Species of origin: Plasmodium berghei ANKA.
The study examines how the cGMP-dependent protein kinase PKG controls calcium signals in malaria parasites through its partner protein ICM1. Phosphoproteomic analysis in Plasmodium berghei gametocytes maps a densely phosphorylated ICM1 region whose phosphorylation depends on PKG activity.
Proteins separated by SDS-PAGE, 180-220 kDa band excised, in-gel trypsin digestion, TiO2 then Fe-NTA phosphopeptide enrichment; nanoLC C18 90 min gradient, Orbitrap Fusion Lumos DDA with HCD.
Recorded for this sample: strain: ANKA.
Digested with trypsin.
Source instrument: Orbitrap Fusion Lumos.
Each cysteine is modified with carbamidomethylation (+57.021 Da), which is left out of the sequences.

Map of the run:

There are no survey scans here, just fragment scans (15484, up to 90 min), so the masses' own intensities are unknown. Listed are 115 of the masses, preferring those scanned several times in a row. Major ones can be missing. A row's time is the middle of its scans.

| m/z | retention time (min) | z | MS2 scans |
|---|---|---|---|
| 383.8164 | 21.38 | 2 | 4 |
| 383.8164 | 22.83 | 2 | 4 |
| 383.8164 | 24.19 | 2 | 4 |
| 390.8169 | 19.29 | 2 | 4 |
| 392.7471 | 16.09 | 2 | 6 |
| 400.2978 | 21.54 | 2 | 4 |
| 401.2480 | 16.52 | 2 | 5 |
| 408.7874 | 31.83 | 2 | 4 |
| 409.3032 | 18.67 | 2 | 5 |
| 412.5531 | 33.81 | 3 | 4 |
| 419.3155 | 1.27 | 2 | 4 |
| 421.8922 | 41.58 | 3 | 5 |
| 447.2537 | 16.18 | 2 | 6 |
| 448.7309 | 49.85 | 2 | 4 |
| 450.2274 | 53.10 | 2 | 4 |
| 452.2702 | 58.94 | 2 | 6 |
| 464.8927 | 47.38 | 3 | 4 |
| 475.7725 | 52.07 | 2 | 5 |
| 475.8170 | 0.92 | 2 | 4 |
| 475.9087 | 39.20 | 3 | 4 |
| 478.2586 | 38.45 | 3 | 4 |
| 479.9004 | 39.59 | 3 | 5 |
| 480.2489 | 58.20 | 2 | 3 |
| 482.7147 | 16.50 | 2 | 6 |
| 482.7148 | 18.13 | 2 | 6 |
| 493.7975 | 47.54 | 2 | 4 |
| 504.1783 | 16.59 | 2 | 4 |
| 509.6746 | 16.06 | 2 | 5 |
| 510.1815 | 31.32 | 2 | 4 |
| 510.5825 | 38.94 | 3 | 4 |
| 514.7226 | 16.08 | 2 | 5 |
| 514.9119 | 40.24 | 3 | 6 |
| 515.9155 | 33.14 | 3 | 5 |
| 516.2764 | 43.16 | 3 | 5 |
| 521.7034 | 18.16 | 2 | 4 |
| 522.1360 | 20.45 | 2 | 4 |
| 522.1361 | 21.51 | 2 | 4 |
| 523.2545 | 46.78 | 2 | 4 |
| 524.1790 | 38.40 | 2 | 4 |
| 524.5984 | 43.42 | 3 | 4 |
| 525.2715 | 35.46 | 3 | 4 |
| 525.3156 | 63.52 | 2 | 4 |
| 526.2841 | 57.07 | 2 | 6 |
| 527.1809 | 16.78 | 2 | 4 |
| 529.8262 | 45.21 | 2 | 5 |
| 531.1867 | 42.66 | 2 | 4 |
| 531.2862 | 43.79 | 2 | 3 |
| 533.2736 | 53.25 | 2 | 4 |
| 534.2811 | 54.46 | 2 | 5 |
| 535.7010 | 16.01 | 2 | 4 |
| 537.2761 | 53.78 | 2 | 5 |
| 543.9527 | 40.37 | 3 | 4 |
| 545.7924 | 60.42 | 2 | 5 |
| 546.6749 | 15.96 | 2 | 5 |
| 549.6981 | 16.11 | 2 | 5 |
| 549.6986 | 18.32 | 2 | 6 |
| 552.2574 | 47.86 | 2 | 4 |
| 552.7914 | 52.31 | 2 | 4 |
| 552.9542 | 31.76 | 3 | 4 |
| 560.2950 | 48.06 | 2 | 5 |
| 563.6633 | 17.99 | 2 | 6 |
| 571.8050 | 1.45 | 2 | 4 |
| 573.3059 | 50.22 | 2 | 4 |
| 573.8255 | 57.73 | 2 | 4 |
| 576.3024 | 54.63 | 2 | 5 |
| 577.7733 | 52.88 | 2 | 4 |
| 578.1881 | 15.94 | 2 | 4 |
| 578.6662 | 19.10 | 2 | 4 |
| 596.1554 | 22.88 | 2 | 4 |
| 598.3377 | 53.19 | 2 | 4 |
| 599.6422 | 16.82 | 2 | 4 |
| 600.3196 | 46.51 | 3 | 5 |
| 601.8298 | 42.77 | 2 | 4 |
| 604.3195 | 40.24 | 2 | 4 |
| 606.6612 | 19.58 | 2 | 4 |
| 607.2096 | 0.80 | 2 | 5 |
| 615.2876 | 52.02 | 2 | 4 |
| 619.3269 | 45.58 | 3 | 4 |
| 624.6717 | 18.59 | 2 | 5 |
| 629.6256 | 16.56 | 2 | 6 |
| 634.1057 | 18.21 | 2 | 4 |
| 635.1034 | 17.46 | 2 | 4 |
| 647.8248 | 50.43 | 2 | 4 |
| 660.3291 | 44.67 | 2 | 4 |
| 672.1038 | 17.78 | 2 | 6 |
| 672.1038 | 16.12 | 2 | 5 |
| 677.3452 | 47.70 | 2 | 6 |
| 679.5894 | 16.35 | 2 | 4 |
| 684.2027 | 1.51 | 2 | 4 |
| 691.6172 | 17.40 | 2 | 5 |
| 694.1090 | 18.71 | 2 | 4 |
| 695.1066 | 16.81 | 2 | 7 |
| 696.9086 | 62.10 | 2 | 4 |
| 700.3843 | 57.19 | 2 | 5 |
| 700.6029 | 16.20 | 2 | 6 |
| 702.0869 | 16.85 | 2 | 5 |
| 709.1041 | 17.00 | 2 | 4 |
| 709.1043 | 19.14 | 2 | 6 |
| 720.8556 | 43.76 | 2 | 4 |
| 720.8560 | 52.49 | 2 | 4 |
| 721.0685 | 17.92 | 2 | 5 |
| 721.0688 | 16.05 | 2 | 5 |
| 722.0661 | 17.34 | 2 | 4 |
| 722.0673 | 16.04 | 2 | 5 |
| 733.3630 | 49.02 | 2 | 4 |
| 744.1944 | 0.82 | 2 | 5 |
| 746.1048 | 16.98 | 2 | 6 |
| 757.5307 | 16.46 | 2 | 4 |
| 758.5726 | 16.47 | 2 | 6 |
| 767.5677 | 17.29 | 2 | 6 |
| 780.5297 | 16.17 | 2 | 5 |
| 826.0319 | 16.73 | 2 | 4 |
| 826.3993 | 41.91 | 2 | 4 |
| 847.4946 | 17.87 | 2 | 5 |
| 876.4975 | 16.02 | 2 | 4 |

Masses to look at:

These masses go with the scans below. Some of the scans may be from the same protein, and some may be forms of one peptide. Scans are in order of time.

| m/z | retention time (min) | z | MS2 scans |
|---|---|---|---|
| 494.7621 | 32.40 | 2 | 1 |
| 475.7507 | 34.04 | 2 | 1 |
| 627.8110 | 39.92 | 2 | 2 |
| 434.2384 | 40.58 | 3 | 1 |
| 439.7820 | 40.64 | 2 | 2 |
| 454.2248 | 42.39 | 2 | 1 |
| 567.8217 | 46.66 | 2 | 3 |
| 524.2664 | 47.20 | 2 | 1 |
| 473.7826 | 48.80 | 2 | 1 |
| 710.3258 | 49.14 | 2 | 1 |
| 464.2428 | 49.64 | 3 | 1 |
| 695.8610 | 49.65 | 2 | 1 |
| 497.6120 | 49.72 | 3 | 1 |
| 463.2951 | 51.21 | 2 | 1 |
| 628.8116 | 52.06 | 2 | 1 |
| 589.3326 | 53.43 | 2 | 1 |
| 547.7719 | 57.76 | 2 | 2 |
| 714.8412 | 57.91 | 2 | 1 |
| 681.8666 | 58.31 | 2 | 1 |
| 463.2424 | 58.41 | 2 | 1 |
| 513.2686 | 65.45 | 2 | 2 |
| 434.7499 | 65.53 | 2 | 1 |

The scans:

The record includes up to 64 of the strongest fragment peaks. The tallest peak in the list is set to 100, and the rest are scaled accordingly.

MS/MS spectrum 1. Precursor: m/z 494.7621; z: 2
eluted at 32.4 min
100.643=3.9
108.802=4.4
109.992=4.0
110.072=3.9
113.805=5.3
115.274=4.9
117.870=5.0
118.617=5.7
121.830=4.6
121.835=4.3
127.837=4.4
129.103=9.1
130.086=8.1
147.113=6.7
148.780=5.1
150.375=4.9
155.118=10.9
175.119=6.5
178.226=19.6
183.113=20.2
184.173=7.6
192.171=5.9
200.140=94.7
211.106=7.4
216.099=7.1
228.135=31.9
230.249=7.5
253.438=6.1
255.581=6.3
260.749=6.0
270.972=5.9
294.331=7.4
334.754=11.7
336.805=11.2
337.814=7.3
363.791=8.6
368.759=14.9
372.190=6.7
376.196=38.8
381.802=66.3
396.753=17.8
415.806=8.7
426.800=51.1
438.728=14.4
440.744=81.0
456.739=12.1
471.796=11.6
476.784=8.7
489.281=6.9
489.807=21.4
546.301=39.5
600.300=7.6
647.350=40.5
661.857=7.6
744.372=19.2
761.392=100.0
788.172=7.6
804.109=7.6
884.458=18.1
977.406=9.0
Ranked matches:
1) NLNTGIGGSR	almost certain, 99%
Protein: Dynein heavy chain, putative (PBANKA_0416100, A0A509AED0)
Peak assignments:
175.12	y1+
200.14	a2+
211.11	b2-NH3+
228.14	b2+
376.20	y4+
489.28	y5+
546.30	y6+
647.35	y7+
744.37	y8-NH3+
761.39	y8+

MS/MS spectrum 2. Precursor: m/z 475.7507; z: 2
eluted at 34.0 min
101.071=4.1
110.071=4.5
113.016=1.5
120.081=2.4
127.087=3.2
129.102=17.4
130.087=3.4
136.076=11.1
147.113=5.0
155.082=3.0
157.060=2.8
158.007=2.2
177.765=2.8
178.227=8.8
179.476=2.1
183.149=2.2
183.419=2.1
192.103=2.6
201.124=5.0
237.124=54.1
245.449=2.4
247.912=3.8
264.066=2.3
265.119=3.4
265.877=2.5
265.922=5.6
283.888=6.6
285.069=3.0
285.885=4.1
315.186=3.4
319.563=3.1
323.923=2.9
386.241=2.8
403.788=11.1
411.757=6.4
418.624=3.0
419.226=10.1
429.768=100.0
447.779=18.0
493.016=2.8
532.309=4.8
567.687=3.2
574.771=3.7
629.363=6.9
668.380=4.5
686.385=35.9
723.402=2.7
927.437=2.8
Ranked matches:
1) TYGPIGNTK	almost certain, 99%
Protein: Dynein heavy chain, putative (PBANKA_0416100, A0A509AED0)
Peak assignments:
129.10	y1-H2O+
130.09	y1-NH3+
136.08	imm Y
147.11	y1+
237.12	a2+
265.12	b2+
315.19	y6++
419.23	y4+
532.31	y5+
629.36	y6+
668.38	y7-H2O+
686.39	y7+

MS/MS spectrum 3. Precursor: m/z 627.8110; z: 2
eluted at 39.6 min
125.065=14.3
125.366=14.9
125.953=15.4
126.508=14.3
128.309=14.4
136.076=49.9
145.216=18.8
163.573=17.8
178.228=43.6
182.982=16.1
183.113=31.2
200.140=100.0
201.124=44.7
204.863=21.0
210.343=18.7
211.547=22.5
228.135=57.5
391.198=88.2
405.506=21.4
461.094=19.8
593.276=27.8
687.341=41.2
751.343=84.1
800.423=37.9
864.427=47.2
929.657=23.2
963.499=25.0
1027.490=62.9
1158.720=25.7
Ranked matches:
1) NLYISAGQM(ox)NK	highly likely, 90%
Protein: Dynein heavy chain, putative (PBANKA_0416100, A0A509AED0)
Peak assignments:
136.08	imm Y
183.11	int IS-H2O
200.14	a2+
201.12	int IS
228.14	b2+
391.20	b3+
593.28	y5+
687.34	y7-CH4SO+
751.34	y7+
800.42	y8-CH4SO+
864.43	y8+
963.50	y9-CH4SO+
1027.49	y9+

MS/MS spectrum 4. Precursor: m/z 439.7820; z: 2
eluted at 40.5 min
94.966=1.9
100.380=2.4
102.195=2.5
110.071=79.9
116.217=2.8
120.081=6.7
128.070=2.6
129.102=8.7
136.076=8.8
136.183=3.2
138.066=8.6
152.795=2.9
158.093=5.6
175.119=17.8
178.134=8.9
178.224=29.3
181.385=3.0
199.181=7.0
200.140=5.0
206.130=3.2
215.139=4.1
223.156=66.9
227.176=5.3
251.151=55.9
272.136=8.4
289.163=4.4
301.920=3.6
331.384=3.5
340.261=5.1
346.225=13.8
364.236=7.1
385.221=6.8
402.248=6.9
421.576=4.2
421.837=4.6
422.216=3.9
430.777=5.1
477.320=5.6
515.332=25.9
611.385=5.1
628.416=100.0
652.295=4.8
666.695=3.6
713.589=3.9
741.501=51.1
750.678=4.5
Ranked matches:
1) HLIIINR	almost certain, 99%
Protein: Dynein heavy chain, putative (PBANKA_0416100, A0A509AED0)
Peak assignments:
110.07	imm H
158.09	y1-NH3+
175.12	y1+
199.18	int LI-CO
223.16	a2+
227.18	int LI
251.15	b2+
272.14	y2-NH3+
289.16	y2+
340.26	int LII
346.23	b3-H2O+
364.24	b3+
385.22	y3-NH3+
402.25	y3+
430.78	parent-H2O++
477.32	b4+
515.33	y4+
611.39	y5-NH3+
628.42	y5+
741.50	y6+

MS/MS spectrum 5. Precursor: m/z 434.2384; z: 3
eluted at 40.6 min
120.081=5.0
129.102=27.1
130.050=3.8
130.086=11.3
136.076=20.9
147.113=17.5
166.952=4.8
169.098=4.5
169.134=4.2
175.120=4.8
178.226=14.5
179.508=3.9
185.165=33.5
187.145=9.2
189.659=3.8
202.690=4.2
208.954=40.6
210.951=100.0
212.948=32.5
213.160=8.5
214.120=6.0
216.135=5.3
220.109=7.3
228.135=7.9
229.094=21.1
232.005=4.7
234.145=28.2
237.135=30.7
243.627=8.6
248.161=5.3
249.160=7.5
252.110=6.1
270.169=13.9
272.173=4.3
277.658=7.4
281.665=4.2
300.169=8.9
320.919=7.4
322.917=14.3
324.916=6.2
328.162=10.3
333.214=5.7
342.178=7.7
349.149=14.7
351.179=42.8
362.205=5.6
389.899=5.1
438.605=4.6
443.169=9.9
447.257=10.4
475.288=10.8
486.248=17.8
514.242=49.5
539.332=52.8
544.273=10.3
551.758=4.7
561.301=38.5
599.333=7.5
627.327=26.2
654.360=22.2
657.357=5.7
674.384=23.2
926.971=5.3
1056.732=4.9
Ranked matches:
1) VHNYLLNNVSK	almost certain, 99%
Protein: Dynein heavy chain, putative (PBANKA_0416100, A0A509AED0)
Peak assignments:
129.10	y1-H2O+
130.09	y1-NH3+
136.08	imm Y
147.11	y1+
216.14	y2-H2O+
234.15	y2+
237.14	b2+
328.16	int NNV
333.21	y3+
342.18	int LNN
351.18	b3+
447.26	y4+
486.25	a4+
514.24	b4+
544.27	y5-NH3+
561.30	y5+
599.33	a5+
627.33	b5+
657.36	y6-NH3+
674.38	y6+

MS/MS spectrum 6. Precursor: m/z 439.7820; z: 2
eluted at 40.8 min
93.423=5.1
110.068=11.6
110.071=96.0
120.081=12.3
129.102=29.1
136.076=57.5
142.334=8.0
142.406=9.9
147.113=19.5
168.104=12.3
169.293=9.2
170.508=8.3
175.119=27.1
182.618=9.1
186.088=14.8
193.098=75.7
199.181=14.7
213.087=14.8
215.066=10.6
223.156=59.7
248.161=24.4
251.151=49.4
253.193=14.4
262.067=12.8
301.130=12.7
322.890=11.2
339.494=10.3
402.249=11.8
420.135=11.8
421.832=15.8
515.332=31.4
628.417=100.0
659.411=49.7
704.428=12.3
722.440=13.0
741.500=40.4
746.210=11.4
The same precursor as scan 4 and at about the same time. The peaks in common include scan 4's b2+, y1+, y3+, y4+, y5+ and y6+.
Ranked matches:
1) HLIIINR	highly likely, 95%
Protein: Dynein heavy chain, putative (PBANKA_0416100, A0A509AED0)
Peak assignments:
110.07	imm H
175.12	y1+
223.16	a2+
251.15	b2+
402.25	y3+
515.33	y4+
628.42	y5+
741.50	y6+

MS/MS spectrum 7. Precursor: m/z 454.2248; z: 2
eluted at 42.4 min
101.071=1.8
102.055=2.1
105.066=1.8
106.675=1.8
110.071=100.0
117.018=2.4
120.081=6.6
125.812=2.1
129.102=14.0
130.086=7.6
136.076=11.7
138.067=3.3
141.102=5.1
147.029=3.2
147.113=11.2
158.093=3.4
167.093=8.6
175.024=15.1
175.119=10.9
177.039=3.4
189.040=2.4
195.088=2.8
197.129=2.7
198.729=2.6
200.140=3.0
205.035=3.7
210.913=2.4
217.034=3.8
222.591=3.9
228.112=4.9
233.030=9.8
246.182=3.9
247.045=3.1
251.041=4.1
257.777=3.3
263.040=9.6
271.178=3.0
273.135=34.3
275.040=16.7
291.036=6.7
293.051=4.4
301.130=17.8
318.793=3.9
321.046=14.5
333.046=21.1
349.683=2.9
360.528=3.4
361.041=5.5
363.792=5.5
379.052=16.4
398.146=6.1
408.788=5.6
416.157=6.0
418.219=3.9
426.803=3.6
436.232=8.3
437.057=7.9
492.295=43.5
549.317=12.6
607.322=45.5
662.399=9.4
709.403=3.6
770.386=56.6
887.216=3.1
Ranked matches:
1) HYDFGLR	highly likely, 90%
Protein: Dynein heavy chain, putative (PBANKA_0416100, A0A509AED0)
Peak assignments:
110.07	imm H
120.08	imm F
136.08	imm Y
158.09	y1-NH3+
175.12	y1+
271.18	y2-NH3+
273.14	a2+
301.13	b2+
398.15	b3-H2O+
416.16	b3+
492.30	y4+
607.32	y5+
770.39	y6+

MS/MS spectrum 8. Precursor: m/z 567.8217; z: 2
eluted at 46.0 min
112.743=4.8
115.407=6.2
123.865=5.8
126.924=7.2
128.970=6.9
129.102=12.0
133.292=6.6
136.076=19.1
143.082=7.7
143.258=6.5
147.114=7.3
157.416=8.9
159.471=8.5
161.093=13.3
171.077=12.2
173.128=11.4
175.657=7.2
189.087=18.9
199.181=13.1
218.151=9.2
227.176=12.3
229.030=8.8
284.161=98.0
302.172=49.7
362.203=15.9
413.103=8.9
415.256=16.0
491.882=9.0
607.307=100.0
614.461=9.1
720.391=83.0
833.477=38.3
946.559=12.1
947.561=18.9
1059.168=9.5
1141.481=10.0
Ranked matches:
1) STLLLGSTGSAK	almost certain, 99%
Protein: Dynein heavy chain, putative (PBANKA_0416100, A0A509AED0)
Peak assignments:
129.10	y1-H2O+
147.11	y1+
161.09	a2+
171.08	b2-H2O+
189.09	b2+
199.18	int LL-CO
218.15	y2+
227.18	int LL
284.16	b3-H2O+
302.17	b3+
362.20	y4+
415.26	b4+
607.31	y7+
720.39	y8+
833.48	y9+
946.56	y10+

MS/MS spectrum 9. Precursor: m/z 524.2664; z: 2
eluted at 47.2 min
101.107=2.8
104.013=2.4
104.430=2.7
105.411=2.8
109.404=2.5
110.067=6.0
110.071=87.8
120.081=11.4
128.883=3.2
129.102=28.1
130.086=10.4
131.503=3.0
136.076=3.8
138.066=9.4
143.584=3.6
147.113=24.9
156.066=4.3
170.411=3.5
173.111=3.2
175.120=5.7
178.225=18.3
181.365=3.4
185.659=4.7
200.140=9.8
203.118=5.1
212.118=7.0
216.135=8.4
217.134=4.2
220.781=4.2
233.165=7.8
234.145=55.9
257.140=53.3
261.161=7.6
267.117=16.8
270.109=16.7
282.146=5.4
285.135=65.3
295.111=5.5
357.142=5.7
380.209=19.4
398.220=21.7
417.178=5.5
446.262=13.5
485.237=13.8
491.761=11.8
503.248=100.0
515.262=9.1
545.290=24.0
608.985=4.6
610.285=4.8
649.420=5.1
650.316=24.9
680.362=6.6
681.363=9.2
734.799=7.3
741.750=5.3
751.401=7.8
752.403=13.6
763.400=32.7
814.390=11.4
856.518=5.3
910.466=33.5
Ranked matches:
1) HFLFPGDSK	almost certain, 99%
Protein: Dynein heavy chain, putative (PBANKA_0416100, A0A509AED0)
Peak assignments:
101.11	imm K
110.07	imm H
120.08	imm F
129.10	y1-H2O+
130.09	y1-NH3+
147.11	y1+
216.14	y2-H2O+
233.17	int FL-CO
234.15	y2+
257.14	a2+
261.16	int FL
270.11	int PGD
285.14	b2+
357.14	int PGDS
380.21	b3-H2O+
398.22	b3+
417.18	int FPGD
485.24	y5-H2O+
503.25	y5+
515.26	parent-H2O++
545.29	b4+
650.32	y6+
763.40	y7+
814.39	b7+
910.47	y8+

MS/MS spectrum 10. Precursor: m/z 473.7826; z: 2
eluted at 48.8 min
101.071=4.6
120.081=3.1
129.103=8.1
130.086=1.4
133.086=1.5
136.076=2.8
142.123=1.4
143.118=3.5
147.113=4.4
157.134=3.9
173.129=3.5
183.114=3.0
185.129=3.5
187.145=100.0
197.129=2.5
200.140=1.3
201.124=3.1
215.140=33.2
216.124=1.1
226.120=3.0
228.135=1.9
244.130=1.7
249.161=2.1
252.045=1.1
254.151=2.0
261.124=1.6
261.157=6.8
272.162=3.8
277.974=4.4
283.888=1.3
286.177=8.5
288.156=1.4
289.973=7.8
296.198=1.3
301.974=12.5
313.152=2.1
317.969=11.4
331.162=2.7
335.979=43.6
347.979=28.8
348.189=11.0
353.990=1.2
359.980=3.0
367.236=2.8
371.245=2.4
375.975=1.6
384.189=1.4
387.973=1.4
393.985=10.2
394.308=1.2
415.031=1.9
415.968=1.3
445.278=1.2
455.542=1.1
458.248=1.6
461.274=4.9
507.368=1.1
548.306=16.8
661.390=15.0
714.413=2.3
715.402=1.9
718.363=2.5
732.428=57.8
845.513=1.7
Ranked matches:
1) TLALSLSNK	almost certain, 99%
Protein: Dynein heavy chain, putative (PBANKA_0416100, A0A509AED0)
Peak assignments:
129.10	y1-H2O+
130.09	y1-NH3+
147.11	y1+
157.13	int LA-CO
173.13	int LS-CO
183.11	int LS-H2O
185.13	int LA
187.15	a2+
197.13	b2-H2O+
201.12	int LS
215.14	b2+
244.13	y2-NH3+
254.15	int ALS-H2O
261.16	y2+
272.16	int ALS
286.18	b3+
288.16	int SLS
331.16	y3-NH3+
348.19	y3+
461.27	y4+
548.31	y5+
661.39	y6+
714.41	y7-H2O+
715.40	y7-NH3+
732.43	y7+
845.51	y8+

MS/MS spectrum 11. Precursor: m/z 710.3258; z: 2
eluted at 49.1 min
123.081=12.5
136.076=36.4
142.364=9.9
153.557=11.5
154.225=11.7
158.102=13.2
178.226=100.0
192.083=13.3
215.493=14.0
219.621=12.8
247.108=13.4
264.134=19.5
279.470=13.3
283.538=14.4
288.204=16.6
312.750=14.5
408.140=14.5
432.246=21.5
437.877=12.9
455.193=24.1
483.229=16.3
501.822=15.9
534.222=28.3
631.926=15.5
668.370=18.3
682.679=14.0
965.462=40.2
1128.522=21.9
Ranked matches:
1) QYYPSYADIGDK	highly likely, 90%
Protein: Dynein heavy chain, putative (PBANKA_0416100, A0A509AED0)
Peak assignments:
136.08	imm Y
264.13	a2+
432.25	y4+
455.19	b3+
483.23	y9++
534.22	int PSYAD
965.46	y9+
1128.52	y10+

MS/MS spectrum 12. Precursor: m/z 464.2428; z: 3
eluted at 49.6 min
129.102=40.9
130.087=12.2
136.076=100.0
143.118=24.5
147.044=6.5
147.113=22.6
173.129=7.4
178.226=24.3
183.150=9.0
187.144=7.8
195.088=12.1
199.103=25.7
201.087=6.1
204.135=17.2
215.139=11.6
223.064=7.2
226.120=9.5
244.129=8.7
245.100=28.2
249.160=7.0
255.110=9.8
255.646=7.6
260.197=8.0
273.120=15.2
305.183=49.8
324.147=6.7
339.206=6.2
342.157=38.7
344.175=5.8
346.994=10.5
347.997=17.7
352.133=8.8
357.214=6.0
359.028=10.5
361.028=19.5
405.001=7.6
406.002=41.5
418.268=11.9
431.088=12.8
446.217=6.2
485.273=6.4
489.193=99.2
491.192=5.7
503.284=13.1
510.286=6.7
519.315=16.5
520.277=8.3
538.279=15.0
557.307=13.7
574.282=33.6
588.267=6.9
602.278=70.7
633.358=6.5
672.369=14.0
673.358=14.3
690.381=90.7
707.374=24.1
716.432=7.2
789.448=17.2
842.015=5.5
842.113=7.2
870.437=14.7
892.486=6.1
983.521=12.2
Ranked matches:
1) HGFM(ox)LVGNTLTGK	almost certain, 99%
Protein: Dynein heavy chain, putative (PBANKA_0416100, A0A509AED0)
Peak assignments:
129.10	y1-H2O+
130.09	y1-NH3+
147.11	y1+
187.14	int TL-CO
195.09	b2+
204.14	y2+
215.14	int TL
245.10	b4++
255.11	int GNT-H2O
273.12	int GNT
305.18	y3+
324.15	b3-H2O+
342.16	b3+
352.13	int GFM(ox)
418.27	y4+
489.19	b4+
519.32	y5+
538.28	b5-CH4SO+
574.28	a5+
602.28	b5+
633.36	y6+
672.37	y7-H2O+
673.36	y7-NH3+
690.38	y7+
789.45	y8+

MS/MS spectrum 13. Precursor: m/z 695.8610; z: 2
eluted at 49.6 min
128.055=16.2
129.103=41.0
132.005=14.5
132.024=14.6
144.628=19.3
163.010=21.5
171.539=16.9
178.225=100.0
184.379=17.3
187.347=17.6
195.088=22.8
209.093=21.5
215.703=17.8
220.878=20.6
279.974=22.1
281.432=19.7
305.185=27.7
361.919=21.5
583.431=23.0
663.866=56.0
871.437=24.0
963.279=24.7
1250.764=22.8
Ranked matches:
1) HGFM(ox)LVGNTLTGK	about even, 60%
Protein: Dynein heavy chain, putative (PBANKA_0416100, A0A509AED0), if the peptide is right
Peak assignments:
129.10	y1-H2O+
195.09	b2+
305.19	y3+
663.87	parent-CH4SO++

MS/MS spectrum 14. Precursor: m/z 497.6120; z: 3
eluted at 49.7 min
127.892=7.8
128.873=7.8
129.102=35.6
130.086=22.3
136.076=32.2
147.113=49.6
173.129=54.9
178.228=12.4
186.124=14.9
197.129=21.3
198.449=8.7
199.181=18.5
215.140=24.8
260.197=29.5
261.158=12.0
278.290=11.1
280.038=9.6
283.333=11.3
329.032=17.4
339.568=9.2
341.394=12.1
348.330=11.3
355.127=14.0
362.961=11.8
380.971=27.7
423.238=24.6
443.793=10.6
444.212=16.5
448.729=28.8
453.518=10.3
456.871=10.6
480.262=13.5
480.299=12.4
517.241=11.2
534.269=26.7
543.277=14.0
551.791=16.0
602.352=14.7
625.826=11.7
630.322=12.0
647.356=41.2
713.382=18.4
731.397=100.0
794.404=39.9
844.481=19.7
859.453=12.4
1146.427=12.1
Ranked matches:
1) KNYQLIEENVLK	almost certain, 99%
Protein: Dynein heavy chain, putative (PBANKA_0416100, A0A509AED0)
Peak assignments:
129.10	y1-H2O+
130.09	y1-NH3+
136.08	imm Y
147.11	y1+
260.20	y2+
517.24	b4-NH3+
534.27	b4+
602.35	y5+
630.32	b5-NH3+
647.36	b5+
713.38	y6-H2O+
731.40	y6+
844.48	y7+

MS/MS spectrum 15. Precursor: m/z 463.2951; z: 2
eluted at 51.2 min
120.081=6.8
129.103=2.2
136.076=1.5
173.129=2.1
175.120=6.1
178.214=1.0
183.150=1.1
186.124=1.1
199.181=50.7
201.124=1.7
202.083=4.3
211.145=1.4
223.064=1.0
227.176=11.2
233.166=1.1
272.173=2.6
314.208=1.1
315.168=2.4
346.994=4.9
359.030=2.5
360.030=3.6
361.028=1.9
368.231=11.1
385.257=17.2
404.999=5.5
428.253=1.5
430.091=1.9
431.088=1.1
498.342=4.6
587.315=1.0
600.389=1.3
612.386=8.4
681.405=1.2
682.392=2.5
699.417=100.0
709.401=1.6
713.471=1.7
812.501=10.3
Ranked matches:
1) LISNIPIR	almost certain, 99%
Protein: Dynein heavy chain, putative (PBANKA_0416100, A0A509AED0)
Peak assignments:
173.13	int IS-CO
175.12	y1+
183.15	int IP-CO
199.18	a2+
201.12	int IS
202.08	int SN
211.15	int IP
227.18	b2+
314.21	b3+
315.17	int ISN
368.23	y3-NH3+
385.26	y3+
428.25	b4+
498.34	y4+
612.39	y5+
681.41	y6-H2O+
682.39	y6-NH3+
699.42	y6+
812.50	y7+

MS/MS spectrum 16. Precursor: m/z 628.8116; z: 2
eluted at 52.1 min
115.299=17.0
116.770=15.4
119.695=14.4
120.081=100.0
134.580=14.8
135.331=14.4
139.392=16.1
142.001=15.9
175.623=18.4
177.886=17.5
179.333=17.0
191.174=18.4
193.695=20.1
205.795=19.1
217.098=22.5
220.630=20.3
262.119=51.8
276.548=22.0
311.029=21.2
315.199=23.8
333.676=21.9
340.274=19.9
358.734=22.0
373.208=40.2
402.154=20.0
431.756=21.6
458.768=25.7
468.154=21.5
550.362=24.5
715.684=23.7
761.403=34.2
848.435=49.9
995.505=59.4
Ranked matches:
1) FNFSSVTTPEK	highly likely, 90%
Protein: Dynein heavy chain, putative (PBANKA_0416100, A0A509AED0)
Peak assignments:
120.08	imm F
262.12	b2+
373.21	y3+
761.40	y7+
848.44	y8+
995.51	y9+

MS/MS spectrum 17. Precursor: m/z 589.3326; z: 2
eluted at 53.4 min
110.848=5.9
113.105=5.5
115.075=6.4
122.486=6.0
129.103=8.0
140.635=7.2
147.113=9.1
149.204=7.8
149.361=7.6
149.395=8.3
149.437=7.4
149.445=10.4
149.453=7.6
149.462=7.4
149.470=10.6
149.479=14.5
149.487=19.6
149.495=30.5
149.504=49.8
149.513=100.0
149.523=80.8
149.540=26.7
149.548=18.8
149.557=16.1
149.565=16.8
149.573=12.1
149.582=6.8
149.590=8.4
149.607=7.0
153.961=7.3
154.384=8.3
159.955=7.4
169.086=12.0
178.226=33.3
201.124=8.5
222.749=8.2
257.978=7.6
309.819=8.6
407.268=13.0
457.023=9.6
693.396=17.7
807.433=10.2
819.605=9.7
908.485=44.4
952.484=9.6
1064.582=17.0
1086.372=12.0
Ranked matches:
1) LGVTNSAQLFK	highly likely, 90%
Protein: Dynein heavy chain, putative (PBANKA_0416100, A0A509AED0)
Peak assignments:
129.10	y1-H2O+
147.11	y1+
407.27	y3+
693.40	y6+
807.43	y7+
908.49	y8+
1064.58	y10+

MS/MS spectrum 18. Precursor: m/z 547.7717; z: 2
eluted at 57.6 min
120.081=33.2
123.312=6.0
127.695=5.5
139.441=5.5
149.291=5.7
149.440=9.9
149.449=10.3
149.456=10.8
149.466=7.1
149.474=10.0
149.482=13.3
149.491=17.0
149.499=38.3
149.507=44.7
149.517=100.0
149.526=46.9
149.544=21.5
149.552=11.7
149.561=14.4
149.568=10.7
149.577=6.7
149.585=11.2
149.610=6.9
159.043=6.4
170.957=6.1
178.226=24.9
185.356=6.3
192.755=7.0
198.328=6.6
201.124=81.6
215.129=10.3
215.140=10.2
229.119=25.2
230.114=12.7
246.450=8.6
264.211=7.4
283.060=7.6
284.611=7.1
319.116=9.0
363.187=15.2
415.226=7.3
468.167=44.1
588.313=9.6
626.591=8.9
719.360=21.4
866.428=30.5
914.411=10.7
Ranked matches:
1) DLFNEISEK	highly likely, 90%
Protein: Dynein heavy chain, putative (PBANKA_0416100, A0A509AED0)
Peak assignments:
120.08	imm F
201.12	a2+
229.12	b2+
363.19	y3+
719.36	y6+
866.43	y7+

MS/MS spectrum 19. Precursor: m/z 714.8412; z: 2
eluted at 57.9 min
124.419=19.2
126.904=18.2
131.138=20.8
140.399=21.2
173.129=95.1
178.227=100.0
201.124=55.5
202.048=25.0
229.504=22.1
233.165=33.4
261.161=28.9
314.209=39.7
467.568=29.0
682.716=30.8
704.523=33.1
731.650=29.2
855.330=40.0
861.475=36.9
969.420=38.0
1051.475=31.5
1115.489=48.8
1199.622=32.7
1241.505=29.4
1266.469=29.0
Ranked matches:
1) SIIFIDDM(ox)SM(ox)PK	highly likely, 90%
Protein: Dynein heavy chain, putative (PBANKA_0416100, A0A509AED0)
Peak assignments:
173.13	a2+
201.12	b2+
314.21	b3+
855.33	y7+
1051.48	y9-CH4SO+
1115.49	y9+

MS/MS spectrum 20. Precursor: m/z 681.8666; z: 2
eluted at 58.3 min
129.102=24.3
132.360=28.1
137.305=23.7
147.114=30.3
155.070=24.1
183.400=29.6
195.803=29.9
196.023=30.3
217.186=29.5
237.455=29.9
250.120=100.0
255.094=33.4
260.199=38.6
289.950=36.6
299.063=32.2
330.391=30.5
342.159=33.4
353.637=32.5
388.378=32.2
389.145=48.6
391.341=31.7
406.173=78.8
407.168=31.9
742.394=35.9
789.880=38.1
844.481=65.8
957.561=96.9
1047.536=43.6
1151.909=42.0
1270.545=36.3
Relative to scan 14, this peptide measures about 128.10 Da lighter. Recurring here: that scan's y1+, y2+ and y7+. Shifted by that mass: scan 14's b4+ to 406.17 (b3+ here).
Ranked matches:
1) NYQLIEENVLK	highly likely, 90%
Protein: Dynein heavy chain, putative (PBANKA_0416100, A0A509AED0)
Peak assignments:
129.10	y1-H2O+
147.11	y1+
250.12	a2+
260.20	y2+
389.15	b3-NH3+
406.17	b3+
844.48	y7+
957.56	y8+

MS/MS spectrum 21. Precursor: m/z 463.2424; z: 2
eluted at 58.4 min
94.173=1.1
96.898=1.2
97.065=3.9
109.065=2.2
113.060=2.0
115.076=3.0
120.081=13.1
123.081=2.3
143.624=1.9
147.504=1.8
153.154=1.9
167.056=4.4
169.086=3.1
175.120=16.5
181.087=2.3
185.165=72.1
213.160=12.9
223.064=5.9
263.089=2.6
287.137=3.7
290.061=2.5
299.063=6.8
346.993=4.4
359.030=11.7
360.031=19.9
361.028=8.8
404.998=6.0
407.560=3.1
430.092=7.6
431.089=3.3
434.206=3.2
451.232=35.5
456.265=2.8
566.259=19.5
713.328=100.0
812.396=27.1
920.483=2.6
Ranked matches:
1) IVFDFER	almost certain, 99%
Protein: Dynein heavy chain, putative (PBANKA_0416100, A0A509AED0)
Peak assignments:
120.08	imm F
175.12	y1+
185.17	a2+
213.16	b2+
287.14	y2-NH3+
434.21	y3-NH3+
451.23	y3+
566.26	y4+
713.33	y5+
812.40	y6+

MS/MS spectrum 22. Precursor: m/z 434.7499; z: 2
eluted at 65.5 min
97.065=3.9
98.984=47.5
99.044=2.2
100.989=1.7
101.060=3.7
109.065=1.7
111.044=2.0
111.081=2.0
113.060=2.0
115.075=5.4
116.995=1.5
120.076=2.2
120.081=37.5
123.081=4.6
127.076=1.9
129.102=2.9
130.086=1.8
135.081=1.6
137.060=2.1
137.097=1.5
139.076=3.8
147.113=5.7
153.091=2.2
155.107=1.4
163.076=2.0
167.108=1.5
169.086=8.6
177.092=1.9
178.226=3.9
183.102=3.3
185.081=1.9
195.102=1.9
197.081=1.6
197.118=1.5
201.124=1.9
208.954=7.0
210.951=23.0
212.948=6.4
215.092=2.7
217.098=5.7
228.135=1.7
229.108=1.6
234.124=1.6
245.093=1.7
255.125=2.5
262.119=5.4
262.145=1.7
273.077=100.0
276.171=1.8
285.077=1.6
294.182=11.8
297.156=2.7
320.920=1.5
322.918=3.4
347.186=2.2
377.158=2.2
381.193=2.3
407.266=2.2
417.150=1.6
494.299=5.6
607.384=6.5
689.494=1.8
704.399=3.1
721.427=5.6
Ranked matches:
1) FNLSIFK	almost certain, 99%
Protein: Dynein heavy chain, putative (PBANKA_0416100, A0A509AED0)
Peak assignments:
120.08	imm F
129.10	y1-H2O+
130.09	y1-NH3+
147.11	y1+
234.12	a2+
245.09	b2-NH3+
262.12	b2+
276.17	y2-H2O+
294.18	y2+
407.27	y3+
494.30	y4+
607.38	y5+
704.40	y6-NH3+
721.43	y6+

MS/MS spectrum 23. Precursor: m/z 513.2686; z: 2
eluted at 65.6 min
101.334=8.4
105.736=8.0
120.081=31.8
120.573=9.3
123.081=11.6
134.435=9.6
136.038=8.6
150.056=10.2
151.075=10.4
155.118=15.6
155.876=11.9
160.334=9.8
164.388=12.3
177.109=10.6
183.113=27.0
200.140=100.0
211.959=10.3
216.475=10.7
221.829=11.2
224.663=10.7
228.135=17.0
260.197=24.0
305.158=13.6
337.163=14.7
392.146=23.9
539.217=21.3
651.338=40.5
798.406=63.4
Ranked matches:
1) NLFFEDLK	highly likely, 90%
Protein: Dynein heavy chain, putative (PBANKA_0416100, A0A509AED0)
Peak assignments:
120.08	imm F
200.14	a2+
228.14	b2+
260.20	y2+
392.15	int FED
539.22	int FFED
651.34	y5+
798.41	y6+

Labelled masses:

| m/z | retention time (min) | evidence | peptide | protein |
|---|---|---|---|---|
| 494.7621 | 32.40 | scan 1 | NLNTGIGGSR | Dynein heavy chain, putative (A0A509AED0) |
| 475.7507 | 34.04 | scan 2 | TYGPIGNTK | Dynein heavy chain, putative (A0A509AED0) |
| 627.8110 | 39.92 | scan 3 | NLYISAGQM(ox)NK | Dynein heavy chain, putative (A0A509AED0) |
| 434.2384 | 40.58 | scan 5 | VHNYLLNNVSK | Dynein heavy chain, putative (A0A509AED0) |
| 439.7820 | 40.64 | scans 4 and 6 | HLIIINR | Dynein heavy chain, putative (A0A509AED0) |
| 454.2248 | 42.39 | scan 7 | HYDFGLR | Dynein heavy chain, putative (A0A509AED0) |
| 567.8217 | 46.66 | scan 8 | STLLLGSTGSAK | Dynein heavy chain, putative (A0A509AED0) |
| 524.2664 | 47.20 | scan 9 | HFLFPGDSK | Dynein heavy chain, putative (A0A509AED0) |
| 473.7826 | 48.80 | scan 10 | TLALSLSNK | Dynein heavy chain, putative (A0A509AED0) |
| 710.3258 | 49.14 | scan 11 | QYYPSYADIGDK | Dynein heavy chain, putative (A0A509AED0) |
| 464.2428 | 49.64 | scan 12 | HGFM(ox)LVGNTLTGK | Dynein heavy chain, putative (A0A509AED0) |
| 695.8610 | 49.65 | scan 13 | HGFM(ox)LVGNTLTGK (uncertain) | Dynein heavy chain, putative (A0A509AED0), if the peptide is right |
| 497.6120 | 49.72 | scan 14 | KNYQLIEENVLK | Dynein heavy chain, putative (A0A509AED0) |
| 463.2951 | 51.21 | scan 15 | LISNIPIR | Dynein heavy chain, putative (A0A509AED0) |
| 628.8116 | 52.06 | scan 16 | FNFSSVTTPEK | Dynein heavy chain, putative (A0A509AED0) |
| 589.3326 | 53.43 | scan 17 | LGVTNSAQLFK | Dynein heavy chain, putative (A0A509AED0) |
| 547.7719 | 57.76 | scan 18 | DLFNEISEK | Dynein heavy chain, putative (A0A509AED0) |
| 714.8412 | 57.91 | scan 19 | SIIFIDDM(ox)SM(ox)PK | Dynein heavy chain, putative (A0A509AED0) |
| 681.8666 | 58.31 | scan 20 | NYQLIEENVLK | Dynein heavy chain, putative (A0A509AED0) |
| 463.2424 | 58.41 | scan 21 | IVFDFER | Dynein heavy chain, putative (A0A509AED0) |
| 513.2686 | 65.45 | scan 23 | NLFFEDLK | Dynein heavy chain, putative (A0A509AED0) |
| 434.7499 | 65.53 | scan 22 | FNLSIFK | Dynein heavy chain, putative (A0A509AED0) |

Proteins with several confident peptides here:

- Scans 1, 2, 3, 4, 5, 6, 7, 8, 9, 10, 11, 12, 14, 15, 16, 17, 18, 19, 20, 21, 22 and 23: 21 peptides of Dynein heavy chain, putative (PBANKA_0416100, A0A509AED0). These scans cover residues 2310-2320, 2405-2413, 2573-2581, 2662-2668, 2732-2743, 2771-2783, 3088-3096, 3198-3208, 3302-3308, 3335-3342, 3351-3362, 3380-3390, 3406-3426, 3619-3630, 3689-3698, 3748-3754, 3785-3791 and 3837-3855 of its 5834 residues. Scan 13 may belong here too.